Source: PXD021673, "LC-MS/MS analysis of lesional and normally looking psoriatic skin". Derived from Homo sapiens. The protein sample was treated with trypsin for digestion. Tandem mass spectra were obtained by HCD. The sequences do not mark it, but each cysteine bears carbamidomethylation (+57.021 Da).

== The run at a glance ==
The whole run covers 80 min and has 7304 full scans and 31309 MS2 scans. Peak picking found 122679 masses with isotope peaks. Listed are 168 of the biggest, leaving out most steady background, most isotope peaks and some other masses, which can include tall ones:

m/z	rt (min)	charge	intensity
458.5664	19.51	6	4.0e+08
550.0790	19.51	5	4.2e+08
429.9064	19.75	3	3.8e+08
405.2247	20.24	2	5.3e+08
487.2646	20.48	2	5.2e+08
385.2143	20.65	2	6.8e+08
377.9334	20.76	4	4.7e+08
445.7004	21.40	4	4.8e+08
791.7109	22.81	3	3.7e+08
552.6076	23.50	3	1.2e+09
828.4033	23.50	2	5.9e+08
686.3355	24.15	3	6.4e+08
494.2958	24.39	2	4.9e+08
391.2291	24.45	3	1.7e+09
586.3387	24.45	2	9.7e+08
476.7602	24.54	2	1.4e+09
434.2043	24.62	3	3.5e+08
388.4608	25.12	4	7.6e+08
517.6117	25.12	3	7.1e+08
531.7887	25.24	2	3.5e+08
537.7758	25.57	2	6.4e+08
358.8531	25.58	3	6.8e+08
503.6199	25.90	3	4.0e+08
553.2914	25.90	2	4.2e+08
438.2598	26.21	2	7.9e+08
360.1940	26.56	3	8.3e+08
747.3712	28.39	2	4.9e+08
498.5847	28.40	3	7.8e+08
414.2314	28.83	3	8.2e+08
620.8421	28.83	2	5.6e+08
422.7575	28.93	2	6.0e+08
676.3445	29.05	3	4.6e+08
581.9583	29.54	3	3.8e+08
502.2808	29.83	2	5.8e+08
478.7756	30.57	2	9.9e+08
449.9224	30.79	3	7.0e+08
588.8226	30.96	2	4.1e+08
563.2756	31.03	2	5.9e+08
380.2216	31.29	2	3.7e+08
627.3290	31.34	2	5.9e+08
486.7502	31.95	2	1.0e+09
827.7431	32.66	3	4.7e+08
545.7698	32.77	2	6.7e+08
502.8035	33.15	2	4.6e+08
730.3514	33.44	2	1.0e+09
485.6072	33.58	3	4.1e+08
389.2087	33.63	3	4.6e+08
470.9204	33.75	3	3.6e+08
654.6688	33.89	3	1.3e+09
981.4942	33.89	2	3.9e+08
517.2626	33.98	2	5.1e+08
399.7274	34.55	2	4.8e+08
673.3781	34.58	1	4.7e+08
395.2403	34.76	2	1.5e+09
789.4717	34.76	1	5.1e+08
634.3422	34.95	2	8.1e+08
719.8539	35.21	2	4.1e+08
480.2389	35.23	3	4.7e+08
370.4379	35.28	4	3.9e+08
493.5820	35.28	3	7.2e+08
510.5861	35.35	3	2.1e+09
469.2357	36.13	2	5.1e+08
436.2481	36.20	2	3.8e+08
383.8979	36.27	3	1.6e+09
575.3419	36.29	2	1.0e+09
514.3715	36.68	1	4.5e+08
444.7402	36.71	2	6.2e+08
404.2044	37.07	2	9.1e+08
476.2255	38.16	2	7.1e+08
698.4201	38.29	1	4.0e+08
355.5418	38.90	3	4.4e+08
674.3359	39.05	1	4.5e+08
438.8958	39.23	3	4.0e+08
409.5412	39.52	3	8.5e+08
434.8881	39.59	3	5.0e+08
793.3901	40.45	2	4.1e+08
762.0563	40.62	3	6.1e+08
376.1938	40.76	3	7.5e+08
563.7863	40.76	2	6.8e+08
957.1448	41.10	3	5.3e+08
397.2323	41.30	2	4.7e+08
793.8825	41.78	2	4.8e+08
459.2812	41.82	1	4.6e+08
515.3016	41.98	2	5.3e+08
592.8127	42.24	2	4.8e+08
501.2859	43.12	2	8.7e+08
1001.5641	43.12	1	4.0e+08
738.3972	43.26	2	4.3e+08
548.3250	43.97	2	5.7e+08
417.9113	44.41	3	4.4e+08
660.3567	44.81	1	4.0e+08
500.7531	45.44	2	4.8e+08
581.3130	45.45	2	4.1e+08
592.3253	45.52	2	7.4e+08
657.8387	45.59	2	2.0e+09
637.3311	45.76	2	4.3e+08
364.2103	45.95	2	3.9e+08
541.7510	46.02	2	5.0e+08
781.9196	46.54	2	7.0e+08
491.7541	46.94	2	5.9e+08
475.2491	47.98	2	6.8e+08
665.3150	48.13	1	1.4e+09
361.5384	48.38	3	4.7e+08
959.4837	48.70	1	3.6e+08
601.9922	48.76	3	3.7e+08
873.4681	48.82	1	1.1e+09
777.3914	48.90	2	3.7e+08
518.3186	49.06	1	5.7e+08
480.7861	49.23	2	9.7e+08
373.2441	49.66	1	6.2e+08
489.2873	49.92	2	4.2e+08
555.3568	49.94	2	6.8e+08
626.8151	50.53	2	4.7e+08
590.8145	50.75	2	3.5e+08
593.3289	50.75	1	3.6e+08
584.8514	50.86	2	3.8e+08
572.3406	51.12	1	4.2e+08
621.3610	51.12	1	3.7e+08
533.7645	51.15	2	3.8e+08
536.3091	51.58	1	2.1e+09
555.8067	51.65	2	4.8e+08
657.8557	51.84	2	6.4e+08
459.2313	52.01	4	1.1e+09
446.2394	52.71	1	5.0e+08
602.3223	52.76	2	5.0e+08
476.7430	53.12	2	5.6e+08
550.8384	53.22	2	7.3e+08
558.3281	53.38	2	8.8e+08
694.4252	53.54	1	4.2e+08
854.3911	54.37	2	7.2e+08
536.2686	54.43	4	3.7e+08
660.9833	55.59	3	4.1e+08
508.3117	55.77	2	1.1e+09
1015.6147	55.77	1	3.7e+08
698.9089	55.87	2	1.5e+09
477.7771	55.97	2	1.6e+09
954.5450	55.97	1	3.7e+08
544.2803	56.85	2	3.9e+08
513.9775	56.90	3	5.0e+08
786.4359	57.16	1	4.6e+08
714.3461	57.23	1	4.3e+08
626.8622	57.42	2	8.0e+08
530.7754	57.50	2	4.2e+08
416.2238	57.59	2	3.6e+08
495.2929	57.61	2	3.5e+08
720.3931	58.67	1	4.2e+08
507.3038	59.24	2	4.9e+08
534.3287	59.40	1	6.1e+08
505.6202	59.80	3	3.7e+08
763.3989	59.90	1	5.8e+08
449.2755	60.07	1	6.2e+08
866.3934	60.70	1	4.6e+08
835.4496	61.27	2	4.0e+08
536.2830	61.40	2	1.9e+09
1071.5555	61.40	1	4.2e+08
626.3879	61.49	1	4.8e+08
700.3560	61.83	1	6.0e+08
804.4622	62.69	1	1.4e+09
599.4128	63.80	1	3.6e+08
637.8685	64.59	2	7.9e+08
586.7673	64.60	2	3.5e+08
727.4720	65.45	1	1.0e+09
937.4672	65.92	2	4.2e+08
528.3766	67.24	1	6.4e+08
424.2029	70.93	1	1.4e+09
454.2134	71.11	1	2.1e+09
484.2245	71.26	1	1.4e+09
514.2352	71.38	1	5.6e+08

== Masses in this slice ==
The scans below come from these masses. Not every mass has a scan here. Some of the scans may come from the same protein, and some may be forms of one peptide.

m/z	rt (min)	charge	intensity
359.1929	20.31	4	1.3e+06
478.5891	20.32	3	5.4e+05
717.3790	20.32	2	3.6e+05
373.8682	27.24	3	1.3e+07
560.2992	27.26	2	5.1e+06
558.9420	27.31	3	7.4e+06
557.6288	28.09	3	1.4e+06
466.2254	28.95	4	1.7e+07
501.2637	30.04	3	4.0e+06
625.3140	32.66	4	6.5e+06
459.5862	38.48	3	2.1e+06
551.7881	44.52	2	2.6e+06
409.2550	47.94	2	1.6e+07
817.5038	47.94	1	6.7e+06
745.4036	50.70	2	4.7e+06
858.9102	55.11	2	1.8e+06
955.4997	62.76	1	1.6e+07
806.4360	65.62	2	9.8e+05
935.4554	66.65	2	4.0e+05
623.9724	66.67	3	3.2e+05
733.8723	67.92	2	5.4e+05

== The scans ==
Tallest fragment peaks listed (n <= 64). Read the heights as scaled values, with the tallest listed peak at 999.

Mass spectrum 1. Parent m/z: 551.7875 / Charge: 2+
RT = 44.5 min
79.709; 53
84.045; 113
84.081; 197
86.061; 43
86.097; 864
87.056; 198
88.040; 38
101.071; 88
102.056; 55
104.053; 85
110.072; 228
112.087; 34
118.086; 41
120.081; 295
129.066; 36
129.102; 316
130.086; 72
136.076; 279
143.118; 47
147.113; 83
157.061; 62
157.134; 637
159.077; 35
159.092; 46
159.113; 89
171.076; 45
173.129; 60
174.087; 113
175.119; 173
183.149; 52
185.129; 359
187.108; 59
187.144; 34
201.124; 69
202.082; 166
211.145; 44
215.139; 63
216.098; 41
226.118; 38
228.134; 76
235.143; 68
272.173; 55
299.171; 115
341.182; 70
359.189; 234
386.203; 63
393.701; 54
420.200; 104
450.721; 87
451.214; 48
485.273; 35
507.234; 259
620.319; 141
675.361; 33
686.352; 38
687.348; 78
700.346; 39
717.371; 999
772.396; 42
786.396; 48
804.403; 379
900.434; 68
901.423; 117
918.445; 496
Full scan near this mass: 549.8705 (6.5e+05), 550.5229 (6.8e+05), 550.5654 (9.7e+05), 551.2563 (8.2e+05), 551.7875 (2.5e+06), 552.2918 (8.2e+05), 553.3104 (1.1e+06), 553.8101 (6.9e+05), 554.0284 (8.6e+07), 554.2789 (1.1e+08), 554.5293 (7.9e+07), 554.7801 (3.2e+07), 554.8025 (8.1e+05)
Proposed peptides:
1. ALNSPLSGGMR, confident
What each peak is:
* 86.097 = immonium L/I
* 87.056 = immonium N
* 104.053 = immonium M
* 112.087 = immonium R-NH3
* 157.134 = a2
* 173.129 = int LS-CO
* 174.087 = int NS-CO
* 175.119 = y1
* 183.149 = int PL-CO
* 185.129 = b2
* 201.124 = int LS
* 202.082 = int NS
* 211.145 = int PL
* 228.134 = int LN
* 299.171 = b3
* 359.189 = y7++
* 386.203 = b4
* 393.701 = y8-H2O++
* 420.200 = y4
* 450.721 = y9-H2O++
* 451.214 = y9-NH3++
* 507.234 = y5
* 620.319 = y6
* 700.346 = y7-NH3
* 717.371 = y7
* 786.396 = y8-H2O
* 804.403 = y8
* 900.434 = y9-H2O
* 901.423 = y9-NH3
* 918.445 = y9

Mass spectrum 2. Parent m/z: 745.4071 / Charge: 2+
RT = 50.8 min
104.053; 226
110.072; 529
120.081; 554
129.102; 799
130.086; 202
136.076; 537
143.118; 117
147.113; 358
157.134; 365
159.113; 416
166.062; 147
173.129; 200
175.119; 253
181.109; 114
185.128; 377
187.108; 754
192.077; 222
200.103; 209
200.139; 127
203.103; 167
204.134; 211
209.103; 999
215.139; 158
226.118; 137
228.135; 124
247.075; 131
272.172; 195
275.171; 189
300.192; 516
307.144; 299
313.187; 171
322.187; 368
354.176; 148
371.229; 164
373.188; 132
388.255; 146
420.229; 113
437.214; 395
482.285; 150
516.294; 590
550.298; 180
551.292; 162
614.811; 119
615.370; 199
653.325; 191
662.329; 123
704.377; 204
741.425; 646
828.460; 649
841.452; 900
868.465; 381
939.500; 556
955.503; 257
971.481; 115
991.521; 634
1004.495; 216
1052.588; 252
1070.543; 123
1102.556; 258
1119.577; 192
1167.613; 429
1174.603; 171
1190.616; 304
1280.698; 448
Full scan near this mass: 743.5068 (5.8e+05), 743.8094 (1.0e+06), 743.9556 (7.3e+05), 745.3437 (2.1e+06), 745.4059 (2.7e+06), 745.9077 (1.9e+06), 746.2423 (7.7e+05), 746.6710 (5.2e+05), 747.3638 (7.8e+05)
Proposed peptides:
1. SVLAQYSPQQLAGK, confident
What each peak is:
* 129.102 = y1-H2O
* 130.086 = y1-NH3
* 136.076 = immonium Y
* 147.113 = y1
* 159.113 = a2
* 187.108 = b2
* 204.134 = y2
* 275.171 = y3
* 300.192 = b3
* 313.187 = int LAQ
* 354.176 = int PQQ
* 371.229 = b4
* 388.255 = y4
* 551.292 = y10-H2O++
* 741.425 = y7
* 828.460 = y8
* 991.521 = y9
* 1102.556 = b10
* 1119.577 = y10
* 1190.616 = y11

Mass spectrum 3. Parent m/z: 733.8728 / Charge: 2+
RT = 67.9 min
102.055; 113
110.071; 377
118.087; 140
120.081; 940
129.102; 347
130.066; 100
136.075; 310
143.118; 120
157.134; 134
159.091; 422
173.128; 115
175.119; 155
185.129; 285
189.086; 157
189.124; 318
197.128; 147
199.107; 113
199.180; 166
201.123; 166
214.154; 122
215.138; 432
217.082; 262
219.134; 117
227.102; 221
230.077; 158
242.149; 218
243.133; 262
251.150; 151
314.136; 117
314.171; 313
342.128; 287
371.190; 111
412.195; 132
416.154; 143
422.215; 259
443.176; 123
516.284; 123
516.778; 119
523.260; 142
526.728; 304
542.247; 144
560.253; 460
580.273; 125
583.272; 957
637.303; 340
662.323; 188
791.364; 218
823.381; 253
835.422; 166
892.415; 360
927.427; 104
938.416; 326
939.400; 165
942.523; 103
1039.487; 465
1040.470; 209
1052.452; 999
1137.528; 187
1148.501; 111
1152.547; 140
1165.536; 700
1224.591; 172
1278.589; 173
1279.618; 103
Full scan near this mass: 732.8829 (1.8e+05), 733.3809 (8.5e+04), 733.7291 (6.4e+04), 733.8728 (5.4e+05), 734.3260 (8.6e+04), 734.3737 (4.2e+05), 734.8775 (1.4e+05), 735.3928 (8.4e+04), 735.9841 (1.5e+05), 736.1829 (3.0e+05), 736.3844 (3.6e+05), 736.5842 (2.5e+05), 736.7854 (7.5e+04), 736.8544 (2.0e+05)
Proposed peptides:
1. HAGGVTGGWDNLLAV, confident
What each peak is:
* 110.071 = immonium H
* 118.087 = y1
* 159.091 = immonium W
* 189.124 = y2
* 412.195 = b9++
* 416.154 = int WDN
* 422.215 = b5
* 523.260 = b6
* 526.728 = b11++
* 583.272 = b12++
* 637.303 = b8
* 823.381 = b9
* 938.416 = b10
* 1052.452 = b11
* 1148.501 = b12-NH3
* 1165.536 = b12

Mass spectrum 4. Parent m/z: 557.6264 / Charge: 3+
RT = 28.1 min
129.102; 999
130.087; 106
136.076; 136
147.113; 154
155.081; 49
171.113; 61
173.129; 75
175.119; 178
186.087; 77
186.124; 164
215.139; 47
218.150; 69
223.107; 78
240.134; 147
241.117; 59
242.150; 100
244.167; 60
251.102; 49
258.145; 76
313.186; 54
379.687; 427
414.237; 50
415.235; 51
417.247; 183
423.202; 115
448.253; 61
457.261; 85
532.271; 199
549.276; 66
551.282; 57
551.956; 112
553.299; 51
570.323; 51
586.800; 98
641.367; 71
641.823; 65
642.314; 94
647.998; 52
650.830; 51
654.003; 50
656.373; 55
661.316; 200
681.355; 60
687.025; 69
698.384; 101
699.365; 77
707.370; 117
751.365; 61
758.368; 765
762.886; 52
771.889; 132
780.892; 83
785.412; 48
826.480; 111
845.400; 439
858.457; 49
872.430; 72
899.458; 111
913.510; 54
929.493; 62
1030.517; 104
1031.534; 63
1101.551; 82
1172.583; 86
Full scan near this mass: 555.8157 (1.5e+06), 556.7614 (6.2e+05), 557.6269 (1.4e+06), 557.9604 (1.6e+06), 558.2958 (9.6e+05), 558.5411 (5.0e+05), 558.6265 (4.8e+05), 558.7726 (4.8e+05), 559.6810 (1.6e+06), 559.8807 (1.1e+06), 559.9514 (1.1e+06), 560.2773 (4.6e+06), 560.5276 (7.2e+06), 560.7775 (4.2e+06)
Proposed peptides:
1. KELQAAGKSPEDLER, confident
What each peak is:
* 175.119 = y1
* 186.124 = int GK
* 240.134 = b2-H2O
* 241.117 = b2-NH3
* 242.150 = int LQ
* 258.145 = b2
* 313.186 = int LQA
* 379.687 = y6++
* 417.247 = y3
* 423.202 = y7++
* 448.253 = b9-H2O++
* 457.261 = b9++
* 532.271 = y4
* 551.282 = y10++
* 551.956 = precursor-NH3+++
* 553.299 = b5-NH3
* 570.323 = b5
* 586.800 = y11++
* 641.367 = b6
* 641.823 = y12-H2O++
* 642.314 = y12-NH3++
* 650.830 = y12++
* 661.316 = y5
* 681.355 = b7-NH3
* 698.384 = b7
* 707.370 = y13++
* 758.368 = y6
* 762.886 = y14-H2O++
* 771.889 = y14++
* 826.480 = b8
* 845.400 = y7
* 913.510 = b9
* 1030.517 = y9
* 1101.551 = y10
* 1172.583 = y11

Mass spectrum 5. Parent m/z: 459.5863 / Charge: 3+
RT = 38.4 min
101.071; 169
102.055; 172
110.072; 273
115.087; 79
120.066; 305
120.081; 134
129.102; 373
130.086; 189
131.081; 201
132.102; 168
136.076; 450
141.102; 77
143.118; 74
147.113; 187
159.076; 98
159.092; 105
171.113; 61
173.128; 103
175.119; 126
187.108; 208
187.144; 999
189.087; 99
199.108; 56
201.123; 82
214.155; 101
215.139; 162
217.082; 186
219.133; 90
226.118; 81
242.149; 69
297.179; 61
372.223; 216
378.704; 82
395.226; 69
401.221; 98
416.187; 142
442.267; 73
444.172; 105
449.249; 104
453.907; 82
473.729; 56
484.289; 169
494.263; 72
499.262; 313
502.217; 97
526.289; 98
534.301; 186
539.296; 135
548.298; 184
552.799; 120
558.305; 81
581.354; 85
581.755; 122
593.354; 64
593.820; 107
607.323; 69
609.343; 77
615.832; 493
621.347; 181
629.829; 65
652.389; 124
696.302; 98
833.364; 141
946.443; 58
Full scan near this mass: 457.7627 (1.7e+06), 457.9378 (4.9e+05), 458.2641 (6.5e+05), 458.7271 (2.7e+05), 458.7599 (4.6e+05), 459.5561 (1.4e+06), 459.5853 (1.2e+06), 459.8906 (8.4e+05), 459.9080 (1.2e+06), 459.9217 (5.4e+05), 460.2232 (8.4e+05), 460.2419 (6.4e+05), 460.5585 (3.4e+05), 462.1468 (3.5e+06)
Proposed peptides:
1. DVLRHPTWPQK, confident
What each peak is:
* 101.071 = immonium Q
* 110.072 = immonium H
* 129.102 = y1-H2O
* 130.086 = y1-NH3
* 147.113 = y1
* 159.092 = immonium W
* 187.108 = a2
* 372.223 = y3
* 378.704 = y6++
* 401.221 = b7-H2O++
* 453.907 = precursor-NH3+++
* 484.289 = b4
* 494.263 = b8-H2O++
* 558.305 = y4
* 593.354 = a5
* 615.832 = b10++
* 621.347 = b5

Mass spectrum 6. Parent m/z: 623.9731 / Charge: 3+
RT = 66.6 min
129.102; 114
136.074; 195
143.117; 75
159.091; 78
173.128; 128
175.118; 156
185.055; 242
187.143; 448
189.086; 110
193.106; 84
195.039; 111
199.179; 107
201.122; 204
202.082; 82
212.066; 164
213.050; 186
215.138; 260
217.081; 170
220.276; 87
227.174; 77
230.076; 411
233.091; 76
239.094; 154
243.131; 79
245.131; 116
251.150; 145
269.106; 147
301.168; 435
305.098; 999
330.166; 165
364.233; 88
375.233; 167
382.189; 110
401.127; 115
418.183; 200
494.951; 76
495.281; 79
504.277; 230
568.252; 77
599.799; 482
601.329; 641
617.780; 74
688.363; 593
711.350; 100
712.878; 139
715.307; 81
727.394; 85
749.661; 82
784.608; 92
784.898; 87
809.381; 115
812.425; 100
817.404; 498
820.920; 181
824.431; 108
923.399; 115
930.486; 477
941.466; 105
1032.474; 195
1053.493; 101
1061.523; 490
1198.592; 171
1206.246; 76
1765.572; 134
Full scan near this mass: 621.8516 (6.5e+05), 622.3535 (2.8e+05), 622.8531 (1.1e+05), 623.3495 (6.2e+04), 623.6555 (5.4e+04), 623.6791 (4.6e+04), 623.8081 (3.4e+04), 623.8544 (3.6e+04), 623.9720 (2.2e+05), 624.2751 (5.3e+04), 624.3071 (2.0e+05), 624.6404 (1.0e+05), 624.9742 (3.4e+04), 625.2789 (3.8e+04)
Proposed peptides:
1. DNSELLHMLESPESLR, confident
What each peak is:
* 173.128 = int SL-CO
* 175.118 = y1
* 189.086 = int SE-CO
* 199.179 = int LL-CO
* 201.122 = int SL
* 202.082 = a2
* 212.066 = b2-H2O
* 213.050 = b2-NH3
* 215.138 = int EL-CO
* 217.081 = int SE
* 227.174 = int LL
* 230.076 = b2
* 243.131 = int EL
* 245.131 = int ML
* 251.150 = int LH
* 269.106 = int HM
* 301.168 = y5++
* 330.166 = int SEL
* 364.233 = int LLH
* 375.233 = y3
* 382.189 = int LHM
* 504.277 = y4
* 599.799 = y10++
* 601.329 = y5
* 688.363 = y6
* 712.878 = y12++
* 809.381 = b7
* 817.404 = y7
* 820.920 = y14++
* 923.399 = b8-NH3
* 930.486 = y8
* 1053.493 = b9
* 1061.523 = y9
* 1198.592 = y10

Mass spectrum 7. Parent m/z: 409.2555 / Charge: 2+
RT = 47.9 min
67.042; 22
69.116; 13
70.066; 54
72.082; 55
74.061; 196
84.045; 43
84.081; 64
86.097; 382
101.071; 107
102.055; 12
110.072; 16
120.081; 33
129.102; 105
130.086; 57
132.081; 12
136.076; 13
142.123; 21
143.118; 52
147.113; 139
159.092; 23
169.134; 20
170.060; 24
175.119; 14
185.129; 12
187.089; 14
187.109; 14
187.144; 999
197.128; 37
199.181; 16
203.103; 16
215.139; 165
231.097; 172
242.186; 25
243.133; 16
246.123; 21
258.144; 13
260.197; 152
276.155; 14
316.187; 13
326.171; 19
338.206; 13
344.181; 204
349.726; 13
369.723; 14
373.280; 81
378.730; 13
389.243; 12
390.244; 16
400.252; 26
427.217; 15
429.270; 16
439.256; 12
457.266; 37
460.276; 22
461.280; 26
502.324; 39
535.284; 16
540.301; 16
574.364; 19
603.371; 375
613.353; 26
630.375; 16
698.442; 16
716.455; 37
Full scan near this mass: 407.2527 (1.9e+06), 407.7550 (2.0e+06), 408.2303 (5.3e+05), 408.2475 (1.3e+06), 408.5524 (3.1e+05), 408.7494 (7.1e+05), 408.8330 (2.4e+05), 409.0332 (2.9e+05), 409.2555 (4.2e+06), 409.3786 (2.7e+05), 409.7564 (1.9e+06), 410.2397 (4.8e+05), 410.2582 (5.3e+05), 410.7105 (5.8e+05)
Proposed peptides:
1. TLTLIEK, confident
What each peak is:
* 74.061 = a1
* 84.045 = immonium E-H2O
* 84.081 = immonium K-NH3
* 86.097 = immonium L/I
* 102.055 = immonium E
* 129.102 = y1-H2O
* 130.086 = y1-NH3
* 147.113 = y1
* 187.144 = a2
* 197.128 = b2-H2O
* 215.139 = b2
* 243.133 = int IE
* 258.144 = y2-H2O
* 276.155 = y2
* 316.187 = b3
* 349.726 = y6-H2O++
* 389.243 = y3
* 400.252 = precursor-H2O++
* 429.270 = b4
* 457.266 = int TLIE
* 502.324 = y4
* 603.371 = y5
* 698.442 = y6-H2O
* 716.455 = y6

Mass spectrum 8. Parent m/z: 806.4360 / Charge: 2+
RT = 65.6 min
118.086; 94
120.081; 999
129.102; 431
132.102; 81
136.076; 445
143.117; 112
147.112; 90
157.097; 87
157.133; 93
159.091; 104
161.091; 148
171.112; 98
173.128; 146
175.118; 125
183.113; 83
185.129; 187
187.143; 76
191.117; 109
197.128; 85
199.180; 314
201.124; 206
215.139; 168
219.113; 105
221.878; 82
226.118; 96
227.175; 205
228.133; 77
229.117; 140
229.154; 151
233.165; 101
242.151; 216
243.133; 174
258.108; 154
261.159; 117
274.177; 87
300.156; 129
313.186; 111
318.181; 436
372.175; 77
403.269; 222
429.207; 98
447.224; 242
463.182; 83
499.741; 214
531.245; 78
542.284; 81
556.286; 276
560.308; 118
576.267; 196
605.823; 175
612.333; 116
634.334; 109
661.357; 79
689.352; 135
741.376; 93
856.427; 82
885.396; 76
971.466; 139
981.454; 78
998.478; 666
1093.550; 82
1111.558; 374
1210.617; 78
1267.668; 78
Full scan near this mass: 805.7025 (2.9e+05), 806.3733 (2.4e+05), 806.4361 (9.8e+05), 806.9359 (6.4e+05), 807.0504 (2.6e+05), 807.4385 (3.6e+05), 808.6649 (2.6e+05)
Proposed peptides:
1. LIQEQEQELVGALAA, confident
What each peak is:
* 161.091 = y2
* 199.180 = a2
* 227.175 = b2
* 228.133 = int VGA
* 242.151 = int GAL
* 274.177 = y3
* 313.186 = int GALA
* 612.333 = b5
* 741.376 = b6
* 981.454 = b8-NH3
* 998.478 = b8
* 1093.550 = b9-H2O
* 1111.558 = b9
* 1210.617 = b10
* 1267.668 = b11

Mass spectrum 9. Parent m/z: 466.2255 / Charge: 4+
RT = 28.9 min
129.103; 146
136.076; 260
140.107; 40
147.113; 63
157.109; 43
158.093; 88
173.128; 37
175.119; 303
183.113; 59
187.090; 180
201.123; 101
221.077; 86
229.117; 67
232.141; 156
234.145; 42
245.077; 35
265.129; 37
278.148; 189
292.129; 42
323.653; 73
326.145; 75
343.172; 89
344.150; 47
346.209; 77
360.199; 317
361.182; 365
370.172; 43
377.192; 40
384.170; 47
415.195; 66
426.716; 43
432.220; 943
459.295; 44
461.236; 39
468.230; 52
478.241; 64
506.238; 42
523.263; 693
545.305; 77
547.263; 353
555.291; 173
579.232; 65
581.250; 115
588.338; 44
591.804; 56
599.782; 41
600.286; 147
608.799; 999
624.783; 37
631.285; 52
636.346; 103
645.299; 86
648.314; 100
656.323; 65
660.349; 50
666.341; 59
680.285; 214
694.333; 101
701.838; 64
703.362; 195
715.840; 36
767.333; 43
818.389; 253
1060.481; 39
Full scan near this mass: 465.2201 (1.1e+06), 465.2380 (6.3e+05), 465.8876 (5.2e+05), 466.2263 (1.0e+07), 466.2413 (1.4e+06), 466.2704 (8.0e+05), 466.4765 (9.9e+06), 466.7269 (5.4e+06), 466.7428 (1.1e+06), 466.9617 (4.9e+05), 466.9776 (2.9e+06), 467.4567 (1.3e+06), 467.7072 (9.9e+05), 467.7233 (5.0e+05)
Proposed peptides:
1. ERM(ox)FNGEKINYTEGR via the M+2 peak, likely
What each peak is:
* 136.076 = immonium Y
* 157.109 = y1-H2O
* 158.093 = y1-NH3
* 175.119 = y1
* 232.141 = y2
* 343.172 = y3-H2O
* 361.182 = y3
* 370.172 = y6++
* 426.716 = y7++
* 555.291 = y9++

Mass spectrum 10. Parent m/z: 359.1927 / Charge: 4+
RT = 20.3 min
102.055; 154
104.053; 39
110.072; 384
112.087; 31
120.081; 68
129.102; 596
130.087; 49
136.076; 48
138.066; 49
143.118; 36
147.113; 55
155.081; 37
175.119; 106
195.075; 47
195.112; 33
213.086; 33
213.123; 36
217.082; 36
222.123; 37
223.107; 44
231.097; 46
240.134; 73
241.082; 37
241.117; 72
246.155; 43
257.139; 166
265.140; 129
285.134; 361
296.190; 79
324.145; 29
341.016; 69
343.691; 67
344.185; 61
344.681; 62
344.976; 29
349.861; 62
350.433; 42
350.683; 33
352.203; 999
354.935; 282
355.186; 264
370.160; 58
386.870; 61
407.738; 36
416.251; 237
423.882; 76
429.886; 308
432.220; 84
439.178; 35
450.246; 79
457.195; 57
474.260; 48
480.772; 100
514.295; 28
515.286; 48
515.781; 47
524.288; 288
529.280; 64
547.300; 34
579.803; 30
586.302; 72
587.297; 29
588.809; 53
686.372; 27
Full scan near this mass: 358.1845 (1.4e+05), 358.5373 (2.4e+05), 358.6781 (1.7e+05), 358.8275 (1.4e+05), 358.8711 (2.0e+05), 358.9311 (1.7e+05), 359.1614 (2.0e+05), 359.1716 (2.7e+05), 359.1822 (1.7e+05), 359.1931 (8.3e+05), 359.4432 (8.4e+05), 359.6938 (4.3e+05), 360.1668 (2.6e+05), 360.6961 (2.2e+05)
Proposed peptides:
1. KEESEKPRGFAR, confident
What each peak is:
* 102.055 = immonium E
* 112.087 = immonium R-NH3
* 120.081 = immonium F
* 175.119 = y1
* 217.082 = int ES
* 240.134 = b2-H2O
* 241.117 = b2-NH3
* 246.155 = y2
* 343.691 = y6-NH3++
* 349.861 = y9+++
* 352.203 = y6++
* 354.935 = precursor-NH3++++
* 355.186 = precursor-NH3++++ isotope
* 370.160 = b3-NH3
* 407.738 = y7-NH3++
* 416.251 = y7++
* 450.246 = y4
* 457.195 = b4-NH3
* 480.772 = y8++
* 515.286 = y9-H2O++
* 524.288 = y9++
* 579.803 = y10-H2O++
* 588.809 = y10++
* 686.372 = y6-NH3

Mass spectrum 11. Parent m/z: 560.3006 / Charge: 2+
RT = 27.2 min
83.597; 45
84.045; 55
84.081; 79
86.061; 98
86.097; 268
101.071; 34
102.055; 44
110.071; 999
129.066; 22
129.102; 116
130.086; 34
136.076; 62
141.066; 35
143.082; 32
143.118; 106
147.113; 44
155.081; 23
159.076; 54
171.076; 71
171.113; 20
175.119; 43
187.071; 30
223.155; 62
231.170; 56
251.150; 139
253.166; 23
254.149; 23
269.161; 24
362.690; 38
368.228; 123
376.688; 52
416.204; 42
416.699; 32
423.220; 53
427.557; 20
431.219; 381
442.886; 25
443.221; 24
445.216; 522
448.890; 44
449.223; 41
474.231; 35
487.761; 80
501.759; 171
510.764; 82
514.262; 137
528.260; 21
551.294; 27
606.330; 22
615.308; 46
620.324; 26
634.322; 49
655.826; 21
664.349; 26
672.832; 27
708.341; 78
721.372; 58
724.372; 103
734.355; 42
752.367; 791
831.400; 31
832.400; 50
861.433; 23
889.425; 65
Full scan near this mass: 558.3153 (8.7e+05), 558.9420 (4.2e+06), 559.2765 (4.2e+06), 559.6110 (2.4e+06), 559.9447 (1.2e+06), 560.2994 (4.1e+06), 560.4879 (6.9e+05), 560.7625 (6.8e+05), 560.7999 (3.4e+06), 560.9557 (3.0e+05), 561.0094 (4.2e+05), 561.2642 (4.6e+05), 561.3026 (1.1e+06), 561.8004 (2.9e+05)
Proposed peptides:
1. LREDTHHLV, confident
What each peak is:
* 84.045 = immonium E-H2O
* 86.097 = immonium L/I
* 102.055 = immonium E
* 110.071 = immonium H
* 223.155 = int HL-CO
* 231.170 = y2
* 251.150 = int HL
* 253.166 = b2-NH3
* 368.228 = y3
* 376.688 = b6++
* 416.699 = y7-H2O++
* 445.216 = b7++
* 501.759 = b8++
* 514.262 = b4
* 551.294 = precursor-H2O++
* 606.330 = y5
* 615.308 = b5
* 724.372 = a6
* 734.355 = b6-H2O
* 752.367 = b6
* 832.400 = y7-H2O
* 861.433 = a7
* 889.425 = b7

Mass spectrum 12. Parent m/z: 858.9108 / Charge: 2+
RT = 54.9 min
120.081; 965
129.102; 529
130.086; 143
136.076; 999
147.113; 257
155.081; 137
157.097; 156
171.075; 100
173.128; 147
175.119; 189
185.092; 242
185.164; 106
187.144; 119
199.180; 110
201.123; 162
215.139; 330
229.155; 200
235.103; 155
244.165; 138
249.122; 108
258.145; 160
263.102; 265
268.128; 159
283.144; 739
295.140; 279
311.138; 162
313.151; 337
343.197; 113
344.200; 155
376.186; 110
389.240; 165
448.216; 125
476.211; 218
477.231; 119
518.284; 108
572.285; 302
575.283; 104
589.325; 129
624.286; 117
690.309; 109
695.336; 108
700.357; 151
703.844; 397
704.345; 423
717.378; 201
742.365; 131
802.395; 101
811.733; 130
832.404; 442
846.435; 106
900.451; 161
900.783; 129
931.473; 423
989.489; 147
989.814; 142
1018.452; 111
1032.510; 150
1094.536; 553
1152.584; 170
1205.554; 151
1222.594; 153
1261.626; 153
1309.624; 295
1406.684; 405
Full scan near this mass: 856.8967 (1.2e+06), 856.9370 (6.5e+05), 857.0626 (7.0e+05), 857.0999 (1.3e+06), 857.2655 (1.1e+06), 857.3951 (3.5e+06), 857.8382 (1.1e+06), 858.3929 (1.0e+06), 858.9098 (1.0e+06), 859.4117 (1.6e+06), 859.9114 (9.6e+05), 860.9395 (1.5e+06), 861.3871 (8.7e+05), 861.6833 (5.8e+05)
Proposed peptides:
1. YFPSQYVDQAELEK, confident
What each peak is:
* 120.081 = immonium F
* 129.102 = y1-H2O
* 130.086 = y1-NH3
* 136.076 = immonium Y
* 147.113 = y1
* 157.097 = int PS-CO
* 185.092 = int PS
* 258.145 = y2-H2O
* 283.144 = a2
* 295.140 = int PSQ-H2O
* 311.138 = b2
* 313.151 = int PSQ
* 389.240 = y3
* 476.211 = int PSQY
* 518.284 = y4
* 575.283 = int PSQYV
* 589.325 = y5
* 690.309 = int PSQYVD
* 695.336 = y12-NH3++
* 700.357 = y6-NH3
* 703.844 = y12++
* 704.345 = y12++ isotope
* 717.378 = y6
* 832.404 = y7
* 931.473 = y8
* 1094.536 = y9
* 1222.594 = y10
* 1309.624 = y11
* 1406.684 = y12

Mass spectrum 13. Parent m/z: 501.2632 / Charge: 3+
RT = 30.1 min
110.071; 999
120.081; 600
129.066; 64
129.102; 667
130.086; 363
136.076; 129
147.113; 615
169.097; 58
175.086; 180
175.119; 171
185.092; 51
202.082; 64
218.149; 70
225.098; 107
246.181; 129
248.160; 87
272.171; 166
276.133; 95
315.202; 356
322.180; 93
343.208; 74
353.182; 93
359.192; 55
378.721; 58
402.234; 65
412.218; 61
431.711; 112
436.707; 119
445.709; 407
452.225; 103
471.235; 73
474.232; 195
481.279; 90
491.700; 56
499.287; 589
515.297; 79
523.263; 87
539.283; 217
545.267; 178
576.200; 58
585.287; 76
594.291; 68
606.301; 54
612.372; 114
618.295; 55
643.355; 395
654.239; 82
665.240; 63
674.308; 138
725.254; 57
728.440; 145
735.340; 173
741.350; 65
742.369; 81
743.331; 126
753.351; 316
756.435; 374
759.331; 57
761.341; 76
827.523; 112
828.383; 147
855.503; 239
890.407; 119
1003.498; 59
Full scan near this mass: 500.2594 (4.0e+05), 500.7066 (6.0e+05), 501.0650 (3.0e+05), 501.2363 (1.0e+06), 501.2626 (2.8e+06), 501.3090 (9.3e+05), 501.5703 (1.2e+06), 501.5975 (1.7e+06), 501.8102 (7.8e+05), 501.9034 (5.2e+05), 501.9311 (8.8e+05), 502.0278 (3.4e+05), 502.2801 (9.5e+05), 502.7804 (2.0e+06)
Proposed peptides:
1. HSNIATEHIPSPAK, confident
What each peak is:
* 110.071 = immonium H
* 129.102 = y1-H2O
* 130.086 = y1-NH3
* 147.113 = y1
* 169.097 = int PA
* 185.092 = int PS
* 202.082 = int SN
* 218.149 = y2
* 225.098 = b2
* 315.202 = y3
* 353.182 = int PSPA
* 402.234 = y4
* 436.707 = b8-H2O++
* 445.709 = b8++
* 452.225 = b4
* 481.279 = y5-H2O
* 499.287 = y5
* 523.263 = b5
* 585.287 = b11-H2O++
* 594.291 = b11++
* 606.301 = b6-H2O
* 612.372 = y6
* 735.340 = b7-H2O
* 753.351 = b7
* 890.407 = b8
* 1003.498 = b9

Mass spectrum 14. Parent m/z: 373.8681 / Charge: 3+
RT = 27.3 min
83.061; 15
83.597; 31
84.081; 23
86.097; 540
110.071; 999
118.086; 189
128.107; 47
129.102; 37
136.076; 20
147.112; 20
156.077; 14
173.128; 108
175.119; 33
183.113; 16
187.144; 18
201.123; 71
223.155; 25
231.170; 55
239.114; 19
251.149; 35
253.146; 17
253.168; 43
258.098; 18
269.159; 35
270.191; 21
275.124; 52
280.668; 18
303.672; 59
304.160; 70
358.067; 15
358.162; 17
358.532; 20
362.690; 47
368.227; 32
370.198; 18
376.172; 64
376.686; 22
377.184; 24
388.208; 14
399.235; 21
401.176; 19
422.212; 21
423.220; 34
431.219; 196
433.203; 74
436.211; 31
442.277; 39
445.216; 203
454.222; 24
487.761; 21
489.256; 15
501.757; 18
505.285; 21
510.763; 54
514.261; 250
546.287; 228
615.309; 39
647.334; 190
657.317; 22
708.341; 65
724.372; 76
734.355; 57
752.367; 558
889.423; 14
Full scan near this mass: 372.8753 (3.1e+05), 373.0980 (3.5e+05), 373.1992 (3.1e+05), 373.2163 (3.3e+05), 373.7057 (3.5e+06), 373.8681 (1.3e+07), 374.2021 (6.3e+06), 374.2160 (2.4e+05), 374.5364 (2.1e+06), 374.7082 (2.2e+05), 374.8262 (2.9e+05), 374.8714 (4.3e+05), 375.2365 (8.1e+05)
The same neutral mass as scan 11, in a different charge state and at about the same time. Shared peaks include scan 11's b5, b6, b6++, b7, b7++, b8++, y2 and y3.
Proposed peptides:
1. LREDTHHLV, confident
What each peak is:
* 86.097 = immonium L/I
* 110.071 = immonium H
* 118.086 = y1
* 223.155 = int HL-CO
* 231.170 = y2
* 239.114 = int TH
* 251.149 = int HL
* 253.146 = y4++
* 253.168 = b2-NH3
* 270.191 = b2
* 275.124 = int HH
* 303.672 = y5++
* 358.162 = int THH-H2O
* 368.227 = y3
* 376.172 = int THH
* 376.686 = b6++
* 388.208 = int HHL
* 399.235 = b3
* 401.176 = int RED
* 436.211 = b7-H2O++
* 445.216 = b7++
* 489.256 = int THHL
* 501.757 = b8++
* 505.285 = y4
* 514.261 = b4
* 615.309 = b5
* 724.372 = a6
* 734.355 = b6-H2O
* 752.367 = b6
* 889.423 = b7

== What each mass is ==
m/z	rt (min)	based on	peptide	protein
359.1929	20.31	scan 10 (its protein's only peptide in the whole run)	KEESEKPRGFAR	CBX1 (rests on one peptide)
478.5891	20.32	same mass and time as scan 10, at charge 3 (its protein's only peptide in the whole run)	KEESEKPRGFAR	CBX1 (rests on one peptide)
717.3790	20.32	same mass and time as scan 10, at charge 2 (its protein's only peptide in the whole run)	KEESEKPRGFAR	CBX1 (rests on one peptide)
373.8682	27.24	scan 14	LREDTHHLV	HMGCS1
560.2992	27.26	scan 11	LREDTHHLV	HMGCS1
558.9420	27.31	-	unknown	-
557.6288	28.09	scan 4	KELQAAGKSPEDLER	GPI
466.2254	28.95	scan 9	ERM(ox)FNGEKINYTEGR via the M+2 peak (uncertain)	GPI, if the peptide is right
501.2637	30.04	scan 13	HSNIATEHIPSPAK	HMGCS1
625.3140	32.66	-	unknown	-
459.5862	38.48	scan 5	DVLRHPTWPQK	COL18A1
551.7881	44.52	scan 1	ALNSPLSGGMR	COL18A1
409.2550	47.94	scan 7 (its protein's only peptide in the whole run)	TLTLIEK	SYNE1 (rests on one peptide)
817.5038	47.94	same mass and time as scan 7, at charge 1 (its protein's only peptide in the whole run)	TLTLIEK	SYNE1 (rests on one peptide)
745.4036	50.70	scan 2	SVLAQYSPQQLAGK	HMGCS1
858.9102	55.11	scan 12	YFPSQYVDQAELEK	HMGCS1
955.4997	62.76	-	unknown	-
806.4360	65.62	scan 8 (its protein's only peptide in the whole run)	LIQEQEQELVGALAA	ALDH3A1 (rests on one peptide)
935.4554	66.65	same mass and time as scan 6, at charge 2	DNSELLHMLESPESLR	PABPC1 (or a close relative)
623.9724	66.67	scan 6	DNSELLHMLESPESLR	PABPC1 (or a close relative)
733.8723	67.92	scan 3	HAGGVTGGWDNLLAV	NDUFV1

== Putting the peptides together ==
- Scans 1 and 5: 2 peptides of Collagen alpha-1(XVIII) chain (COL18A1, P39060). These scans cover residues 1585-1595 and 1678-1688 of its 1754 residues.
- Scans 2, 11, 12, 13 and 14: 4 peptides of Hydroxymethylglutaryl-CoA synthase, cytoplasmic (HMGCS1, Q01581). These scans cover residues 25-38, 355-368, 429-437 and 485-498 of its 520 residues.